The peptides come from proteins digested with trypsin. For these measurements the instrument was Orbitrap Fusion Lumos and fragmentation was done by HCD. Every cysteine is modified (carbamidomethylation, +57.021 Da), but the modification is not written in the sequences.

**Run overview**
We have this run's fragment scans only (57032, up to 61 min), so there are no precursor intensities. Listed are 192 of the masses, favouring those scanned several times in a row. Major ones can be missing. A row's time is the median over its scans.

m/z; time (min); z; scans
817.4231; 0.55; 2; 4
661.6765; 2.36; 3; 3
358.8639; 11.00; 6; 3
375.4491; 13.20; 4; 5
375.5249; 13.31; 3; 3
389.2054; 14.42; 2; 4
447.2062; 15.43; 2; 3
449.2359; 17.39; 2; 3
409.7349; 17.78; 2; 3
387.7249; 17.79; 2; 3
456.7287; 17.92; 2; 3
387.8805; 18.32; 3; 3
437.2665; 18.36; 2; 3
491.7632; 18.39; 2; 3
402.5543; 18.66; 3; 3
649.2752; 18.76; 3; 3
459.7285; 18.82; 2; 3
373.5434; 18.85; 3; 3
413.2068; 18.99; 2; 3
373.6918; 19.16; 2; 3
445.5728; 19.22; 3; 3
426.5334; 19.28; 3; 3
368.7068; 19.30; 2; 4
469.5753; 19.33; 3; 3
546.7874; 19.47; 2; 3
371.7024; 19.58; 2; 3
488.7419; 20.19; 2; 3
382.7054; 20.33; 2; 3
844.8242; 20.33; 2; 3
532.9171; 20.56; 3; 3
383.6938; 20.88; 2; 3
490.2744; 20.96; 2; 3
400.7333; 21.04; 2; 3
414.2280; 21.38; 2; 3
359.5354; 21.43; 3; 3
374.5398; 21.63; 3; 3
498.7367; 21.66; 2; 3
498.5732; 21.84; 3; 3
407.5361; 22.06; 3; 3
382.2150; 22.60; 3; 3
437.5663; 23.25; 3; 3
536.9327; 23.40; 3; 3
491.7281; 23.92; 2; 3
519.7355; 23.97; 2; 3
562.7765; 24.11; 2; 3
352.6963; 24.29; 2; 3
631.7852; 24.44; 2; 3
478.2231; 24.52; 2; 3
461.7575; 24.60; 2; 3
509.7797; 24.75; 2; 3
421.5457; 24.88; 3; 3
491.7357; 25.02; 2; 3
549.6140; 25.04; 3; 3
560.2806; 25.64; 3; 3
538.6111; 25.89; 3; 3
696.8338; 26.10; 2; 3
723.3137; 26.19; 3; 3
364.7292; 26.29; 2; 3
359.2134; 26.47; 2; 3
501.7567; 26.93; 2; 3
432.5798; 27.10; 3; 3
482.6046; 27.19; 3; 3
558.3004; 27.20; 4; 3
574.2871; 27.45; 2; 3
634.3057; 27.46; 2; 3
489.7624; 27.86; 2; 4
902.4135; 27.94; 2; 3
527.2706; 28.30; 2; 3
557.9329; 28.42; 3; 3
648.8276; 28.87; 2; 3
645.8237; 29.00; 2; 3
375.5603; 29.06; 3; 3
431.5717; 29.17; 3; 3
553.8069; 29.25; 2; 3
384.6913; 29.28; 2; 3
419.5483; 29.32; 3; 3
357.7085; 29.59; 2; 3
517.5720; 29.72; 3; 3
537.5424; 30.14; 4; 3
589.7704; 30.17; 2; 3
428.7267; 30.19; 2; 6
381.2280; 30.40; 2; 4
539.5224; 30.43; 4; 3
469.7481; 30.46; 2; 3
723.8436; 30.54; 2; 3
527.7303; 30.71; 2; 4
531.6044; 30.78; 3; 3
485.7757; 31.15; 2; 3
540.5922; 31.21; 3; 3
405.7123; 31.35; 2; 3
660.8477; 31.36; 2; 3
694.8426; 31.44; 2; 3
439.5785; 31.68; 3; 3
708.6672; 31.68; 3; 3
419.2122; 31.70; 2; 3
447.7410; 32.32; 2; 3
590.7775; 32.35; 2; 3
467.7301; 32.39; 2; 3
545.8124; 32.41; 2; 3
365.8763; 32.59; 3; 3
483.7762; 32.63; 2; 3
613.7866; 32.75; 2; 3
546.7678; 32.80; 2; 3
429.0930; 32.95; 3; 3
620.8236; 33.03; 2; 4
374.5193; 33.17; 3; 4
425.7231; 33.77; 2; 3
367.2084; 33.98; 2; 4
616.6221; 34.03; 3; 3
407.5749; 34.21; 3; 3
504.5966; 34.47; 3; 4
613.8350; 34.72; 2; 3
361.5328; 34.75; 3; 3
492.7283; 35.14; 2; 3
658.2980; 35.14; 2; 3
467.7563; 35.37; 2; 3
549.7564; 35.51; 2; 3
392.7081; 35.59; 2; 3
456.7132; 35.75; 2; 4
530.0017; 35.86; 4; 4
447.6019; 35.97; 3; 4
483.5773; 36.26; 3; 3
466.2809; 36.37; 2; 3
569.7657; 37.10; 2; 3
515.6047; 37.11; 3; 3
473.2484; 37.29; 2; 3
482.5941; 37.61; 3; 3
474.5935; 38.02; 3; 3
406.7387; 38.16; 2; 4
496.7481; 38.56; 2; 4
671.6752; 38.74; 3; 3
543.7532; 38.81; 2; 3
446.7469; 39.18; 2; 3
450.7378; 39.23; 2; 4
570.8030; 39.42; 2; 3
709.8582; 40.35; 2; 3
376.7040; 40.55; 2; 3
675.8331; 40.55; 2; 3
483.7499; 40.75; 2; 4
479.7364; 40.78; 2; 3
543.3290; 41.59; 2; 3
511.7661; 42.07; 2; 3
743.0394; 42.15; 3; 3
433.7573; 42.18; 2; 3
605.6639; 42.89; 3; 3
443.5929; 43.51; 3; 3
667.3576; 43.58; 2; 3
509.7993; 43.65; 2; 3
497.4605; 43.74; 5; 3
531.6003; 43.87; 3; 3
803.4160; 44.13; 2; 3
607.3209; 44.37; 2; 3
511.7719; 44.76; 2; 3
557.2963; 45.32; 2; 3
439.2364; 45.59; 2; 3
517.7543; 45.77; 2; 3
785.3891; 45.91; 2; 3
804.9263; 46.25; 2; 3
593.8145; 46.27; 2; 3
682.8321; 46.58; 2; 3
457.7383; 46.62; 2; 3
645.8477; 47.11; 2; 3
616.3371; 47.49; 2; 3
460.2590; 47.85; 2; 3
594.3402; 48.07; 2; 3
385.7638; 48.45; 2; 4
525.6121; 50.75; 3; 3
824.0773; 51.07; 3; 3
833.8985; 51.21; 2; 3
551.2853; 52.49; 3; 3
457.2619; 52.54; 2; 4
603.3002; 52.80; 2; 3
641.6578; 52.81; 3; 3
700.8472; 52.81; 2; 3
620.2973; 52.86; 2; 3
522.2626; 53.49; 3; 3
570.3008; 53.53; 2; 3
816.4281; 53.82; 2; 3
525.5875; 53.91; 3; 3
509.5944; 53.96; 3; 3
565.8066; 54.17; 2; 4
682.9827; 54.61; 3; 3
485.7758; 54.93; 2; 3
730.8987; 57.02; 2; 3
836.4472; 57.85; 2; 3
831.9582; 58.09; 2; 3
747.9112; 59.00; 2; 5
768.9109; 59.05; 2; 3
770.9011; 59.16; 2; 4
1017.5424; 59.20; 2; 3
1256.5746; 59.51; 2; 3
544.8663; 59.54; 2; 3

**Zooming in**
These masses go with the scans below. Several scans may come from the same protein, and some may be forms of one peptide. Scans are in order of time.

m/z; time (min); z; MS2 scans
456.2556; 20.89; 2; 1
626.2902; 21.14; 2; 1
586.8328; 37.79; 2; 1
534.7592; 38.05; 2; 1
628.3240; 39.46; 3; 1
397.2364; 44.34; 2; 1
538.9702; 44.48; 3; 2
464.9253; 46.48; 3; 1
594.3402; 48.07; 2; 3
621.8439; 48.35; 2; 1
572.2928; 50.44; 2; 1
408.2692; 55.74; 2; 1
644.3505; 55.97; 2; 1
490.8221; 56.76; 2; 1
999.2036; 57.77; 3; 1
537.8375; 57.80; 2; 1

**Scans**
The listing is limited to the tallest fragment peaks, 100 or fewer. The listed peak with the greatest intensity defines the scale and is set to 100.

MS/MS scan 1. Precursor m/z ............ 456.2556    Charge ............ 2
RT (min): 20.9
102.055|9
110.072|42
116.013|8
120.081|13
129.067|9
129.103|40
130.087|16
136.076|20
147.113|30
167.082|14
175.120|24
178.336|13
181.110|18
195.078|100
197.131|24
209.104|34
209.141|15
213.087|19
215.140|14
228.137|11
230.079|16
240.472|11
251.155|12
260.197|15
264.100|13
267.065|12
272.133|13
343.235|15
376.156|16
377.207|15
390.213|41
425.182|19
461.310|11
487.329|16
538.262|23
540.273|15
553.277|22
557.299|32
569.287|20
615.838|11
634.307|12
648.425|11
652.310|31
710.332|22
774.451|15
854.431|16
Proposed sequence: HATDLNIK - near certain, 99%
Peak annotations:
110.072: H immonium
129.103: y1-18
130.087: y1-17
147.113: y1
181.110: a2
209.104: b2
260.197: y2
425.182: b4
487.329: y4
538.262: b5
634.307: b6-18
652.310: b6
774.451: y7

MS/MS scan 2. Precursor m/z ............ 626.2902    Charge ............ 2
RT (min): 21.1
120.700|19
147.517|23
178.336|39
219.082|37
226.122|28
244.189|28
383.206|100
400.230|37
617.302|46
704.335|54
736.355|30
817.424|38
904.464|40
Proposed sequence: M[Oxidation]AESLSGGEAQR - very likely, 90%
Peak annotations:
219.082: b2
617.302: y6
704.335: y7
817.424: y8
904.464: y9

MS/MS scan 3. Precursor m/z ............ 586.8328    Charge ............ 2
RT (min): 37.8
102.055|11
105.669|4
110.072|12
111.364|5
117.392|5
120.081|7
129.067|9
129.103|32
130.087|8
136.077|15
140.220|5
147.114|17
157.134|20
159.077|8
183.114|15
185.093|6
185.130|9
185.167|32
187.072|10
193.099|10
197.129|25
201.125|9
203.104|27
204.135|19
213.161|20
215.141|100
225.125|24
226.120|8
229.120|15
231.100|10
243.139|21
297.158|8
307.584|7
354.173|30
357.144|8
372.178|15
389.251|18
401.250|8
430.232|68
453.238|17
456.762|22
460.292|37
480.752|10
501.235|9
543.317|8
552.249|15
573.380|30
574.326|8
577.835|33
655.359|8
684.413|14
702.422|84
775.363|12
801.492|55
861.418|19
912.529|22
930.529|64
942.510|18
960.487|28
Proposed sequence: EIEVEIANKK - near certain, 99%
Peak annotations:
102.055: a1
129.103: y1-18
130.087: y1-17
147.114: y1
157.134: int. IA-28
185.130: int. IA
201.125: int. EV-28
215.141: a2
225.125: b2-18
229.120: int. EV
243.139: b2
354.173: b3-18
372.178: b3
389.251: y3
401.250: y7^2
453.238: b4-18
456.762: y8-18^2
460.292: y4
573.380: y5
577.835: precursor-18^2
684.413: y6-18
702.422: y6
801.492: y7
912.529: y8-18
930.529: y8

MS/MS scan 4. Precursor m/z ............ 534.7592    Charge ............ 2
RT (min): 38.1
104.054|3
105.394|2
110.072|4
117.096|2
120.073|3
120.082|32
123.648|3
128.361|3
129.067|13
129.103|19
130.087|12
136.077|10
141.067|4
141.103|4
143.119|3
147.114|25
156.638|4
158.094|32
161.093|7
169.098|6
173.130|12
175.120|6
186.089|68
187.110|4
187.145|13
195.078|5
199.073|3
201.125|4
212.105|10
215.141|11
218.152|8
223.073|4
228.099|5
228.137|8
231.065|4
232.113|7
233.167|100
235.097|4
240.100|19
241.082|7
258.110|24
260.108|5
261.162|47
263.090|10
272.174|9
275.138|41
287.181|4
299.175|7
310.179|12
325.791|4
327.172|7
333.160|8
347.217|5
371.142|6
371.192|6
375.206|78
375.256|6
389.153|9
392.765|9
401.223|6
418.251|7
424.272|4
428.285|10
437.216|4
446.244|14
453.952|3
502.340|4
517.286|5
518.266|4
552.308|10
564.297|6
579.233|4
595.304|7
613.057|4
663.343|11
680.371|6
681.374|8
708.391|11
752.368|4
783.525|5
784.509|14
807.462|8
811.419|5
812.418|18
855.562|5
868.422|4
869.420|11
Proposed sequence: EQMQEIYK - very likely, 95%
Peak annotations:
104.054: M immonium
129.103: y1-18
130.087: y1-17
136.077: Y immonium
147.114: y1
240.100: b2-18
241.082: b2-17
258.110: b2
310.179: y2
371.142: b3-18
389.153: b3
552.308: y4
663.343: y5-17
680.371: y5

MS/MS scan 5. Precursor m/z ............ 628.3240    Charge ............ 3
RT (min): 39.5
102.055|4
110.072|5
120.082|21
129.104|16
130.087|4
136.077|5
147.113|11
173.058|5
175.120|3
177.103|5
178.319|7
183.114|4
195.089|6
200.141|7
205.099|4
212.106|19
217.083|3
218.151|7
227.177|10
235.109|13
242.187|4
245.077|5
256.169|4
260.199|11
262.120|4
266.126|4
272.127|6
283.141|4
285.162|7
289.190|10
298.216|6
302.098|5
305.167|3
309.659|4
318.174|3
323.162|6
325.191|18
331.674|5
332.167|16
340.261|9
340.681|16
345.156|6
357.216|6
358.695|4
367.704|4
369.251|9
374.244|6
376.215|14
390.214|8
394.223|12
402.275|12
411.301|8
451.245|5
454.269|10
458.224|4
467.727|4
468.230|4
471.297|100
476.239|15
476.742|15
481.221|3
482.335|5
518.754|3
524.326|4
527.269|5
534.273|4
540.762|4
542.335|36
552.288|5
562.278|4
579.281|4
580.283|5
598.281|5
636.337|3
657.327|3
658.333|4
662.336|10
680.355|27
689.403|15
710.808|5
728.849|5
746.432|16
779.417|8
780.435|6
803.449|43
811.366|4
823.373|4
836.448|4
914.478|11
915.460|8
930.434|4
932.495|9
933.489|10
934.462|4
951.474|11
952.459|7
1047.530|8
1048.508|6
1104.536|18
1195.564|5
Proposed sequence: KAGHGTQVGDEGGFAPNLK - near certain, 99%
Peak annotations:
102.055: E immonium
110.072: H immonium
120.082: F immonium
129.104: y1-18
130.087: y1-17
147.113: y1
173.058: int. GD
177.103: int. GF-28
183.114: b2-17
195.089: int. GH
200.141: b2
205.099: int. GF
212.106: int. PN
217.083: int. DE-28
242.187: y2-18
245.077: int. DE
260.199: y2
262.120: int. GGF
266.126: int. AGH
272.127: int. VGD
283.141: int. APN
325.191: int. PNL
331.674: b7-18^2
332.167: b7-17^2
340.681: b7^2
357.216: y3-17
374.244: y3
376.215: b4-18
390.214: b8^2
394.223: b4
451.245: b5
454.269: y4-17
467.727: b10-17^2
468.230: b10-17^2 M+1
471.297: y4
476.239: b10^2
476.742: b10^2 M+1
540.762: b11^2
542.335: y5
552.288: b6
657.327: y13-18^2
662.336: b7-18
680.355: b7
689.403: y6
746.432: y7
779.417: b8
803.449: y8
836.448: b9
914.478: y9-18
915.460: y9-17
932.495: y9
951.474: b10
1047.530: y10
1104.536: y11

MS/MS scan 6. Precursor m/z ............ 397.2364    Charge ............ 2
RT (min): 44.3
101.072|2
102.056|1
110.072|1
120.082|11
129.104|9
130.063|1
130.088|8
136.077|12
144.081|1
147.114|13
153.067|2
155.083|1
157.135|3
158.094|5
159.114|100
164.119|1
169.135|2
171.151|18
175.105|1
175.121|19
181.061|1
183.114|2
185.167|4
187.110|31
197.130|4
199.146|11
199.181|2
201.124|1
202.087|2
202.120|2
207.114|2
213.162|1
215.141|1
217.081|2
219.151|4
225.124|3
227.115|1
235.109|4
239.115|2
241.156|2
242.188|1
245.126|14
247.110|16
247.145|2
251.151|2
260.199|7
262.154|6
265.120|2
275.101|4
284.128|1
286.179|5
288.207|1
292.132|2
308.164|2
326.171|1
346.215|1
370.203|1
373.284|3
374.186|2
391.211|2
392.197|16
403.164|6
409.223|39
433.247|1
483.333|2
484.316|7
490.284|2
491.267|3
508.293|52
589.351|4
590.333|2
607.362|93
Proposed sequence: SVVVFSR - near certain, 99%
Peak annotations:
120.082: F immonium
158.094: y1-17
159.114: a2
171.151: int. VV-28
175.121: y1
187.110: b2
199.146: int. VV
207.114: int. FS-28
219.151: int. VF-28
235.109: int. FS
245.126: y2-17
247.145: int. VF
262.154: y2
286.179: b3
346.215: int. VVF
391.211: y3-18
392.197: y3-17
409.223: y3
433.247: int. VVFS
490.284: y4-18
491.267: y4-17
508.293: y4
589.351: y5-18
590.333: y5-17
607.362: y5

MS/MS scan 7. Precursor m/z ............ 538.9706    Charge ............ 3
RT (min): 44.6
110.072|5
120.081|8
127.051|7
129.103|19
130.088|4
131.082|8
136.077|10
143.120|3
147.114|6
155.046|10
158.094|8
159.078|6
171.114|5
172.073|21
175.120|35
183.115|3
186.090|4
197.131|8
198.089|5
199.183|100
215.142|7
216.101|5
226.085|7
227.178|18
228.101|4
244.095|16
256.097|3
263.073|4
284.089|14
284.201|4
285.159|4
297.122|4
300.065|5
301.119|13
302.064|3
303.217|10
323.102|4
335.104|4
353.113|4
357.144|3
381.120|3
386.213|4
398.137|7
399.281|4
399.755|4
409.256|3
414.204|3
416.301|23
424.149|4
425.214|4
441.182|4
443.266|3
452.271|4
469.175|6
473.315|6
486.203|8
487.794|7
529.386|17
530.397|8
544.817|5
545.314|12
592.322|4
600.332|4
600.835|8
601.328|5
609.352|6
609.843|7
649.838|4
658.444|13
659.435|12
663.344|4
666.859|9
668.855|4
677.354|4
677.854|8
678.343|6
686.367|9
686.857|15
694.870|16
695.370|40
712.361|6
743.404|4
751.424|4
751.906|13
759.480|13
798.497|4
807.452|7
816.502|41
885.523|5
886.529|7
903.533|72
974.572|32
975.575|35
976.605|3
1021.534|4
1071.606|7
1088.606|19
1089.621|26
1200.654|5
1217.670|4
Proposed sequence: IIGNENASGTEILKR - near certain, 99%
Peak annotations:
131.082: int. AS-28
143.120: int. IG-28
158.094: y1-17
159.078: int. AS
171.114: int. IG
172.073: int. GN
175.120: y1
186.090: int. NA
198.089: int. ASG-18
199.183: a2
216.101: int. ASG
226.085: int. NE-18
227.178: b2
244.095: int. NE
284.201: b3
285.159: int. IGN
301.119: int. GNE
303.217: y2
399.281: y3-17
399.755: y7-18^2
414.204: int. IGNE
416.301: y3
443.266: y8-18^2
452.271: y8^2
487.794: y9^2
529.386: y4
544.817: y10^2
600.332: y11-18^2
658.444: y5
694.870: y13^2
712.361: b7
751.424: y14^2
759.480: y6
798.497: y7-18
816.502: y7
885.523: y8-18
903.533: y8
974.572: y9
975.575: y9 M+1
1071.606: y10-17
1088.606: y10
1200.654: y11-17
1217.670: y11

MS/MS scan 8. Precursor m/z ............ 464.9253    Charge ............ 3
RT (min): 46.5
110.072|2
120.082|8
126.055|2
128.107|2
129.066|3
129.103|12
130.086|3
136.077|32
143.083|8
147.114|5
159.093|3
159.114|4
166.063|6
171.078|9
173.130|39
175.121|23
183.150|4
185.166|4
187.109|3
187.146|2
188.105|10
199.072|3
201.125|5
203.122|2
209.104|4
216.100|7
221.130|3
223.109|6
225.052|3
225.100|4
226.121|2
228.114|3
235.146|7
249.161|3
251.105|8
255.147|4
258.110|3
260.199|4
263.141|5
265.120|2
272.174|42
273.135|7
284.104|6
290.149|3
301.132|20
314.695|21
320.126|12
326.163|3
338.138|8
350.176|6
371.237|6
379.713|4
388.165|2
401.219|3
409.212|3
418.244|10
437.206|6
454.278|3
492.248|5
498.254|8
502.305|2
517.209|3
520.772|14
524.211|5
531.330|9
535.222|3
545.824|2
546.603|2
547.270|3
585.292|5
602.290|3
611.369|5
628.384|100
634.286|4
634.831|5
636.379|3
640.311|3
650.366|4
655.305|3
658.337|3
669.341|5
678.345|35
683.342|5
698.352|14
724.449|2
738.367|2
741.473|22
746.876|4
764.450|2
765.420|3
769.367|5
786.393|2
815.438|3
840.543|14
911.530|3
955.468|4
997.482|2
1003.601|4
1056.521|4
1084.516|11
Proposed sequence: NTSSYVIPLKDR - near certain, 99%
Peak annotations:
136.077: Y immonium
175.121: y1
188.105: a2
199.072: b2-17
216.100: b2
290.149: y2
314.695: y5^2
320.126: int. SSY-18
338.138: int. SSY
350.176: int. SYV
371.237: y6^2
401.219: y3-17
418.244: y3
437.206: int. SSYV
502.305: y8^2
531.330: y4
535.222: b5-18
545.824: y9^2
628.384: y5
634.286: b6-18
724.449: y6-17
741.473: y6
840.543: y7
1003.601: y8

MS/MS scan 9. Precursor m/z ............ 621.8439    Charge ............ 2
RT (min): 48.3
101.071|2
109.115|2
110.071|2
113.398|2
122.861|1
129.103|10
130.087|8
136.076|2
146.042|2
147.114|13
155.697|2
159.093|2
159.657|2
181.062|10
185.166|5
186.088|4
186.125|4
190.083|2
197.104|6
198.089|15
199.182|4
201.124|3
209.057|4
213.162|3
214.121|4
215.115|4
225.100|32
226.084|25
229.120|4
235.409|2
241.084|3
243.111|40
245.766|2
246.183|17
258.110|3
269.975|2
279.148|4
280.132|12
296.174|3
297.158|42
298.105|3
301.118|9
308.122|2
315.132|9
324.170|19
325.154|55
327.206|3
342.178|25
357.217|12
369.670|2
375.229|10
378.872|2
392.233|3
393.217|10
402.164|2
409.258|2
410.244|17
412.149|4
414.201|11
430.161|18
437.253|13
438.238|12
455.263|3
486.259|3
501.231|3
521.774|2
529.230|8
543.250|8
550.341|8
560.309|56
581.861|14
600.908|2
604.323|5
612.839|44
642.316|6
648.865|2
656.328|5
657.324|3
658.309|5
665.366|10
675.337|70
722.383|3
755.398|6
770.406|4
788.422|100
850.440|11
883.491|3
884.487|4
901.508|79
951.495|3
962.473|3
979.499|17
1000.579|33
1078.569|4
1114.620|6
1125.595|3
Proposed sequence: QNVLLDGQEVK - near certain, 99%
Peak annotations:
101.071: a1
129.103: y1-18
130.087: y1-17
147.114: y1
185.166: int. VL-28
186.088: int. GQ
186.125: int. NV-28
201.124: int. LD-28
213.162: int. VL
214.121: int. NV
215.115: a2
225.100: b2-18
226.084: b2-17
229.120: int. LD
243.111: b2
246.183: y2
258.110: int. QE
301.118: int. DGQ
315.132: int. GQE
324.170: b3-18
325.154: b3-17
327.206: int. NVL
342.178: b3
357.217: y3-18
375.229: y3
414.201: int. LDGQ
430.161: int. DGQE
437.253: b4-18
438.238: b4-17
455.263: b4
486.259: y4-17
550.341: b5-18
560.309: y5
612.839: precursor-18^2
657.324: y6-18
658.309: y6-17
665.366: b6-18
675.337: y6
722.383: b7-18
770.406: y7-18
788.422: y7
883.491: y8-18
884.487: y8-17
901.508: y8
979.499: b9-18
1000.579: y9
1078.569: b10-18
1114.620: y10

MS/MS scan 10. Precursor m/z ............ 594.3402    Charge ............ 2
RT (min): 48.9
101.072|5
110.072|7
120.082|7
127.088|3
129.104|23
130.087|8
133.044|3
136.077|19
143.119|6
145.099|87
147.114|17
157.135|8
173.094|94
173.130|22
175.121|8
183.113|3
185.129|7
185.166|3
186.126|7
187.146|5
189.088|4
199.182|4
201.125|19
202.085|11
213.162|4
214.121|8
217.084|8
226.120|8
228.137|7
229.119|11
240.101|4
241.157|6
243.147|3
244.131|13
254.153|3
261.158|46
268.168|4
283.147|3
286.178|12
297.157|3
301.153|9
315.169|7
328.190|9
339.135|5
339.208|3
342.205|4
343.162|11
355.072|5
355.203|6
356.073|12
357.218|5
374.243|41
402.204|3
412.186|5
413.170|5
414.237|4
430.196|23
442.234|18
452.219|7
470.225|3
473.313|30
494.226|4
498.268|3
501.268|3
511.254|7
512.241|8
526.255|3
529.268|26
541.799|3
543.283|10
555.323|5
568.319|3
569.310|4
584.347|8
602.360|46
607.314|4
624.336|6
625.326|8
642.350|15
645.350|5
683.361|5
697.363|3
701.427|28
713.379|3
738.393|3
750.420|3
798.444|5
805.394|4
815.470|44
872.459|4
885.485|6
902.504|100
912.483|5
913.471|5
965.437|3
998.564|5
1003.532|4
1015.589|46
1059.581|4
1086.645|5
Proposed sequence: TALSNVEVINK - near certain, 99%
Peak annotations:
129.104: y1-18
130.087: y1-17
145.099: a2
147.114: y1
157.135: int. AL-28
173.094: b2
173.130: int. LS-28
183.113: int. LS-18
185.129: int. AL
185.166: int. VI-28
186.126: int. NV-28
201.125: int. LS
202.085: int. SN
213.162: int. VI
214.121: int. NV
228.137: int. IN
229.119: int. VE
243.147: y2-18
244.131: y2-17
261.158: y2
268.168: b3-18
286.178: b3
297.157: int. LSN-18
301.153: int. SNV
315.169: int. LSN
328.190: int. VEV
342.205: int. EVI
343.162: int. NVE
355.203: b4-18
357.218: y3-17
374.243: y3
414.237: int. LSNV
430.196: int. SNVE
442.234: int. NVEV
470.225: b5-17
473.313: y4
568.319: b6-18
584.347: y5-18
602.360: y5
697.363: b7-18
701.427: y6
798.444: y7-17
815.470: y7
885.485: y8-17
902.504: y8
998.564: y9-17
1015.589: y9

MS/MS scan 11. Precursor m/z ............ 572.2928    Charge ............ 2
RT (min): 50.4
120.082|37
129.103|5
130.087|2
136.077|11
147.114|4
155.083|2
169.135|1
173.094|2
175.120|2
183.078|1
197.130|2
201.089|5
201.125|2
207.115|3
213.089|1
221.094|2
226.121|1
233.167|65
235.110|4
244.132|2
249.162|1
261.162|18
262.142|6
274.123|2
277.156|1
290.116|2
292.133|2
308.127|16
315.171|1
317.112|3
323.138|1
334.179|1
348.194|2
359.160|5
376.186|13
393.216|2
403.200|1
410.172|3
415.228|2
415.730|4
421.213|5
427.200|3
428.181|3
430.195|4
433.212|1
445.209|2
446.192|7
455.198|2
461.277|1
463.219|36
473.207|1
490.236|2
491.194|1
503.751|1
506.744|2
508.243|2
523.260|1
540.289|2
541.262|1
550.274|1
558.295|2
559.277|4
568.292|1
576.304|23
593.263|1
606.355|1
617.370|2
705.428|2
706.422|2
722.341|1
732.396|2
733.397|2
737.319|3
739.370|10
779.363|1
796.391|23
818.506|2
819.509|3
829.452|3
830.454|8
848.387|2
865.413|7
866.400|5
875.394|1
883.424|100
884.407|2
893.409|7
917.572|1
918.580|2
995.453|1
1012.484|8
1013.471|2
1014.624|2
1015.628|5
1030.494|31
Proposed sequence: IFSGYLSNDK - near certain, 99%
Peak annotations:
120.082: F immonium
129.103: y1-18
130.087: y1-17
136.077: Y immonium
147.114: y1
201.125: int. LS
207.115: int. FS-28
221.094: int. GY
233.167: a2
235.110: int. FS
244.132: y2-18
249.162: int. YL-28
261.162: b2
262.142: y2
274.123: int. FSG-18
277.156: int. YL
290.116: int. SGY-18
292.133: int. FSG
308.127: int. SGY
315.171: int. LSN
317.112: int. SND
334.179: int. GYL
348.194: b3
359.160: y3-17
376.186: y3
421.213: int. SGYL
430.195: int. LSND
433.212: y8-18^2
445.209: y4-18
446.192: y4-17
455.198: int. FSGY
463.219: y4
506.744: y9-18^2
550.274: b5-18
558.295: y5-18
559.277: y5-17
576.304: y5
722.341: y6-17
739.370: y6
779.363: y7-17
796.391: y7
865.413: b8-17
866.400: y8-17
883.424: y8
1012.484: y9-18
1013.471: y9-17
1030.494: y9

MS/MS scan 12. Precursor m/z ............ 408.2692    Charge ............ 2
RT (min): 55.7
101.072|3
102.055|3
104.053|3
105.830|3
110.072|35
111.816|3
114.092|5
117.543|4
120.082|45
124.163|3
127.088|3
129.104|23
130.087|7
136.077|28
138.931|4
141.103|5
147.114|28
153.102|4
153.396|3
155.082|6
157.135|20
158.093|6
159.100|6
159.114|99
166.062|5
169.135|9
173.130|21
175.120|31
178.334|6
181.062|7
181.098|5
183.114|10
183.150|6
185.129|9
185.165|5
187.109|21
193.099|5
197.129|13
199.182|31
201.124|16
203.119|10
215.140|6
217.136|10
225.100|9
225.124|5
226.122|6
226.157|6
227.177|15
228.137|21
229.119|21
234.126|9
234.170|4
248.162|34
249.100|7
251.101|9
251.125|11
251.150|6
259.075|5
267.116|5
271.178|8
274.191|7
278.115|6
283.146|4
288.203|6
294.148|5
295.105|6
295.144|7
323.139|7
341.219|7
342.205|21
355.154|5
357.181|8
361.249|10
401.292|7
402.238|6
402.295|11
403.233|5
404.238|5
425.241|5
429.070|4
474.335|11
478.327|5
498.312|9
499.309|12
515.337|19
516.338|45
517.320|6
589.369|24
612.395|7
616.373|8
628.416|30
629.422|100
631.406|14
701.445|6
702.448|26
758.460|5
Proposed sequence: IIDLLTK - likely, 65%; else IIDILTK - long shot, 25%
I/L variants: identical fragment masses.
Peak annotations for the leading candidate:
129.104: y1-18
130.087: y1-17
147.114: y1
199.182: a2
227.177: b2
248.162: y2
342.205: b3
361.249: y3
474.335: y4
702.448: y6

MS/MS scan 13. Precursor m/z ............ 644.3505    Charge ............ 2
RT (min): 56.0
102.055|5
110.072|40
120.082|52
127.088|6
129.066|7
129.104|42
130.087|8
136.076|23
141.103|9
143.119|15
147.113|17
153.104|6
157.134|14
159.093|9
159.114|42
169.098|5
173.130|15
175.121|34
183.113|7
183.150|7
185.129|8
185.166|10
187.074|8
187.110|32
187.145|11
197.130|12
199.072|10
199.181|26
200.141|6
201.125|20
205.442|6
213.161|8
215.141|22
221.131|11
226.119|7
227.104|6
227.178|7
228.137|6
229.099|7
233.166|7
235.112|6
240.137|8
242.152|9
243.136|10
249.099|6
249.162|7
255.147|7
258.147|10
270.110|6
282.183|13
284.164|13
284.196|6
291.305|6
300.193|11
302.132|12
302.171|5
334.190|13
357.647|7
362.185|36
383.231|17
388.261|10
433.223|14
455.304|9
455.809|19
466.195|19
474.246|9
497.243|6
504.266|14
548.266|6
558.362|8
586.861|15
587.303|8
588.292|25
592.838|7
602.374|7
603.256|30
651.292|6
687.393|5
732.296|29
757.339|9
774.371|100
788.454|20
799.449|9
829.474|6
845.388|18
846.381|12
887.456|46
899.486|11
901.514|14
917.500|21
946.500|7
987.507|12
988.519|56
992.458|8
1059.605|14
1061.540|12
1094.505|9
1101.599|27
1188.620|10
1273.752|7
Proposed sequence: VSLTIWNNANR - near certain, 99%
Peak annotations:
159.093: W immonium
159.114: a2
169.098: b2-18
175.121: y1
187.110: b2
282.183: b3-18
284.164: int. SLT-18
300.193: b3
302.171: int. SLT
383.231: b4-18
474.246: y4
588.292: y5
757.339: y6-17
774.371: y6
887.456: y7
988.519: y8
1101.599: y9
1188.620: y10

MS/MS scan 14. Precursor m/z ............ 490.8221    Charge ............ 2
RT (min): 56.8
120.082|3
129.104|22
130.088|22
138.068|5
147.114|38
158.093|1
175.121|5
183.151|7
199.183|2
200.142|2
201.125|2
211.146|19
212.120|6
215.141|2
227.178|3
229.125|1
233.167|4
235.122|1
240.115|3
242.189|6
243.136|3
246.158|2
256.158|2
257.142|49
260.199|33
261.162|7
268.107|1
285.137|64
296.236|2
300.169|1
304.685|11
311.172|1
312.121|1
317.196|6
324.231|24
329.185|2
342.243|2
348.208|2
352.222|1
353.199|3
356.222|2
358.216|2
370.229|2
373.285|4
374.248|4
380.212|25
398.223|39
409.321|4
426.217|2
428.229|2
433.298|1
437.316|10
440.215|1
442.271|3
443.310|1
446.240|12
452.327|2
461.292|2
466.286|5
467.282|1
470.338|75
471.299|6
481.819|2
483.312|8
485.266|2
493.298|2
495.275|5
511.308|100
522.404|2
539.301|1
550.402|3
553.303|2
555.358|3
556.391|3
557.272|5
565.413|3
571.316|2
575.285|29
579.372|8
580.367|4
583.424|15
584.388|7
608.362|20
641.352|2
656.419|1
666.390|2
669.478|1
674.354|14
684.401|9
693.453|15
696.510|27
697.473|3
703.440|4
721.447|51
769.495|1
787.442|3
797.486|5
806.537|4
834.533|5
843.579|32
Proposed sequence: HFILPLLK - near certain, 99%
Peak annotations:
120.082: F immonium
129.104: y1-18
130.088: y1-17
147.114: y1
183.151: int. LP-28
199.183: int. IL-28
211.146: int. LP
227.178: int. IL
233.167: int. FI-28
242.189: y2-18
256.158: b4^2
257.142: a2
260.199: y2
261.162: int. FI
285.137: b2
304.685: b5^2
324.231: int. ILP
352.222: b6-18^2
370.229: a3
373.285: y3
374.248: int. FIL
380.212: b3-18
398.223: b3
437.316: int. ILPL
452.327: y4-18
470.338: y4
471.299: int. FILP
481.819: precursor-18^2
483.312: a4
493.298: b4-18
511.308: b4
580.367: a5
583.424: y5
608.362: b5
693.453: a6
696.510: y6
703.440: b6-18
721.447: b6
806.537: a7
834.533: b7
843.579: y7

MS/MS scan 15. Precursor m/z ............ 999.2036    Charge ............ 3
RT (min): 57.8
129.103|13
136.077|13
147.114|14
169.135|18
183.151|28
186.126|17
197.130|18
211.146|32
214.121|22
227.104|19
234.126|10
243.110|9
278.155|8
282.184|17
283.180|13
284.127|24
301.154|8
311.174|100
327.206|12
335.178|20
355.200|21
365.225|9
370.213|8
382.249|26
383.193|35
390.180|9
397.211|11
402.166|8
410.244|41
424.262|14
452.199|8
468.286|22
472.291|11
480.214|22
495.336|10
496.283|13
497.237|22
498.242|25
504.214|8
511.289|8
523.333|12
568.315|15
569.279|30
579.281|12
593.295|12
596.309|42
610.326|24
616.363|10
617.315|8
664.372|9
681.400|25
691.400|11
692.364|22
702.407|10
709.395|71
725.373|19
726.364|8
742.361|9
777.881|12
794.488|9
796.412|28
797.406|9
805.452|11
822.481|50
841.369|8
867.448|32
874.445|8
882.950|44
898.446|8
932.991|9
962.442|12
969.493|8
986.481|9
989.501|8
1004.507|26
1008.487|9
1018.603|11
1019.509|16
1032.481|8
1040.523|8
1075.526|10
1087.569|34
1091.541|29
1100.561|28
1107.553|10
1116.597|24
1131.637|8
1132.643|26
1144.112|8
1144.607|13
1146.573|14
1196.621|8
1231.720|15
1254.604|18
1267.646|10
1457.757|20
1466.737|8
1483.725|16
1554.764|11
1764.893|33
Proposed sequence: IPEGVNVLPVNVPIATQYSHAAGVAYGMK - near certain, 99%
Peak annotations:
129.103: y1-18
136.077: Y immonium
147.114: y1
169.135: int. PV-28
183.151: a2
186.126: int. VN-28
197.130: int. PV
211.146: b2
214.121: int. VN
227.104: int. PE
278.155: y2
282.184: int. PIA
284.127: int. PEG
301.154: int. ATQ
311.174: int. PVN
327.206: int. NVL
335.178: y3
370.213: int. GVNV
383.193: int. PEGV
397.211: b4
410.244: int. PVNV
424.262: int. NVLP
468.286: a5
480.214: int. TQYS
496.283: b5
497.237: int. PEGVN
498.242: y4
511.289: int. PIATQ
569.279: y5
593.295: b6-17
596.309: int. PEGVNV
610.326: b6
681.400: a7
692.364: b7-17
709.395: b7
725.373: y7
742.361: y14^2
777.881: y15^2
794.488: a8
796.412: y8
805.452: b8-17
822.481: b8
867.448: y9
882.950: y17^2
989.501: y19^2
1004.507: y10
1018.603: b10
1087.569: y21^2
1091.541: y11
1132.643: b11
1144.112: y22^2
1144.607: y22^2 M+1
1231.720: b12
1254.604: y12
1483.725: y14
1554.764: y15
1764.893: y17

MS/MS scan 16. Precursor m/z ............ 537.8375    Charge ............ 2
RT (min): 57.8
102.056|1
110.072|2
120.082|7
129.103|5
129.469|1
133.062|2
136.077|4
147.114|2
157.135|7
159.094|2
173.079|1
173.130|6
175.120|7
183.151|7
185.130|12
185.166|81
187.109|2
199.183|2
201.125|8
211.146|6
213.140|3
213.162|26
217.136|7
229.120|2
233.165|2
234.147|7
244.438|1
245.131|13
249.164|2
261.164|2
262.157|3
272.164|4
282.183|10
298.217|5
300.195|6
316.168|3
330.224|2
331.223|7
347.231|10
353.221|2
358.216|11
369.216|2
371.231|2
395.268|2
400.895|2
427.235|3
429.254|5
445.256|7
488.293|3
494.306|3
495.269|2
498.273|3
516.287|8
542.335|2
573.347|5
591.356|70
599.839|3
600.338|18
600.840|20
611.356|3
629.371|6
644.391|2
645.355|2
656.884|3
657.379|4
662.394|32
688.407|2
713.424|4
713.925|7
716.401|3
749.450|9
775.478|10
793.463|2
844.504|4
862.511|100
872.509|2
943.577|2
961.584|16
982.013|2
Proposed sequence: IVSLAPFLSK - near certain, 99%
Peak annotations:
120.082: F immonium
129.103: y1-18
147.114: y1
157.135: int. LA-28
173.130: int. SL-28
185.130: int. LA
185.166: a2
187.109: int. VS
201.125: int. SL
213.162: b2
217.136: int. PF-28
233.165: int. FL-28
234.147: y2
245.131: int. PF
261.164: int. FL
272.164: int. SLA
282.183: b3-18
300.195: b3
316.168: int. APF
347.231: y3
358.216: int. PFL
369.216: int. SLAP
371.231: int. VSLA
395.268: b4-18
429.254: int. LAPF
494.306: y4
573.347: y5-18
591.356: y5
662.394: y6
775.478: y7
844.504: y8-18
862.511: y8
943.577: y9-18
961.584: y9

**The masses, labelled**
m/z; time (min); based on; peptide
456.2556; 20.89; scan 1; HATDLNIK
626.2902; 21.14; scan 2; M[Oxidation]AESLSGGEAQR
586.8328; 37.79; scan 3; EIEVEIANKK
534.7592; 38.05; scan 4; EQMQEIYK
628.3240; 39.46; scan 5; KAGHGTQVGDEGGFAPNLK
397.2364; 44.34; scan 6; SVVVFSR
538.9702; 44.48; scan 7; IIGNENASGTEILKR
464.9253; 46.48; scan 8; NTSSYVIPLKDR
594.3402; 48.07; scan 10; TALSNVEVINK
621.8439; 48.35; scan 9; QNVLLDGQEVK
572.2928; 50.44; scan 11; IFSGYLSNDK
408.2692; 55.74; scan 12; IIDLLTK (I or L uncertain)
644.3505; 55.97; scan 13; VSLTIWNNANR
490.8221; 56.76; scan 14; HFILPLLK
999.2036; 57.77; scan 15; IPEGVNVLPVNVPIATQYSHAAGVAYGMK
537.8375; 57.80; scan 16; IVSLAPFLSK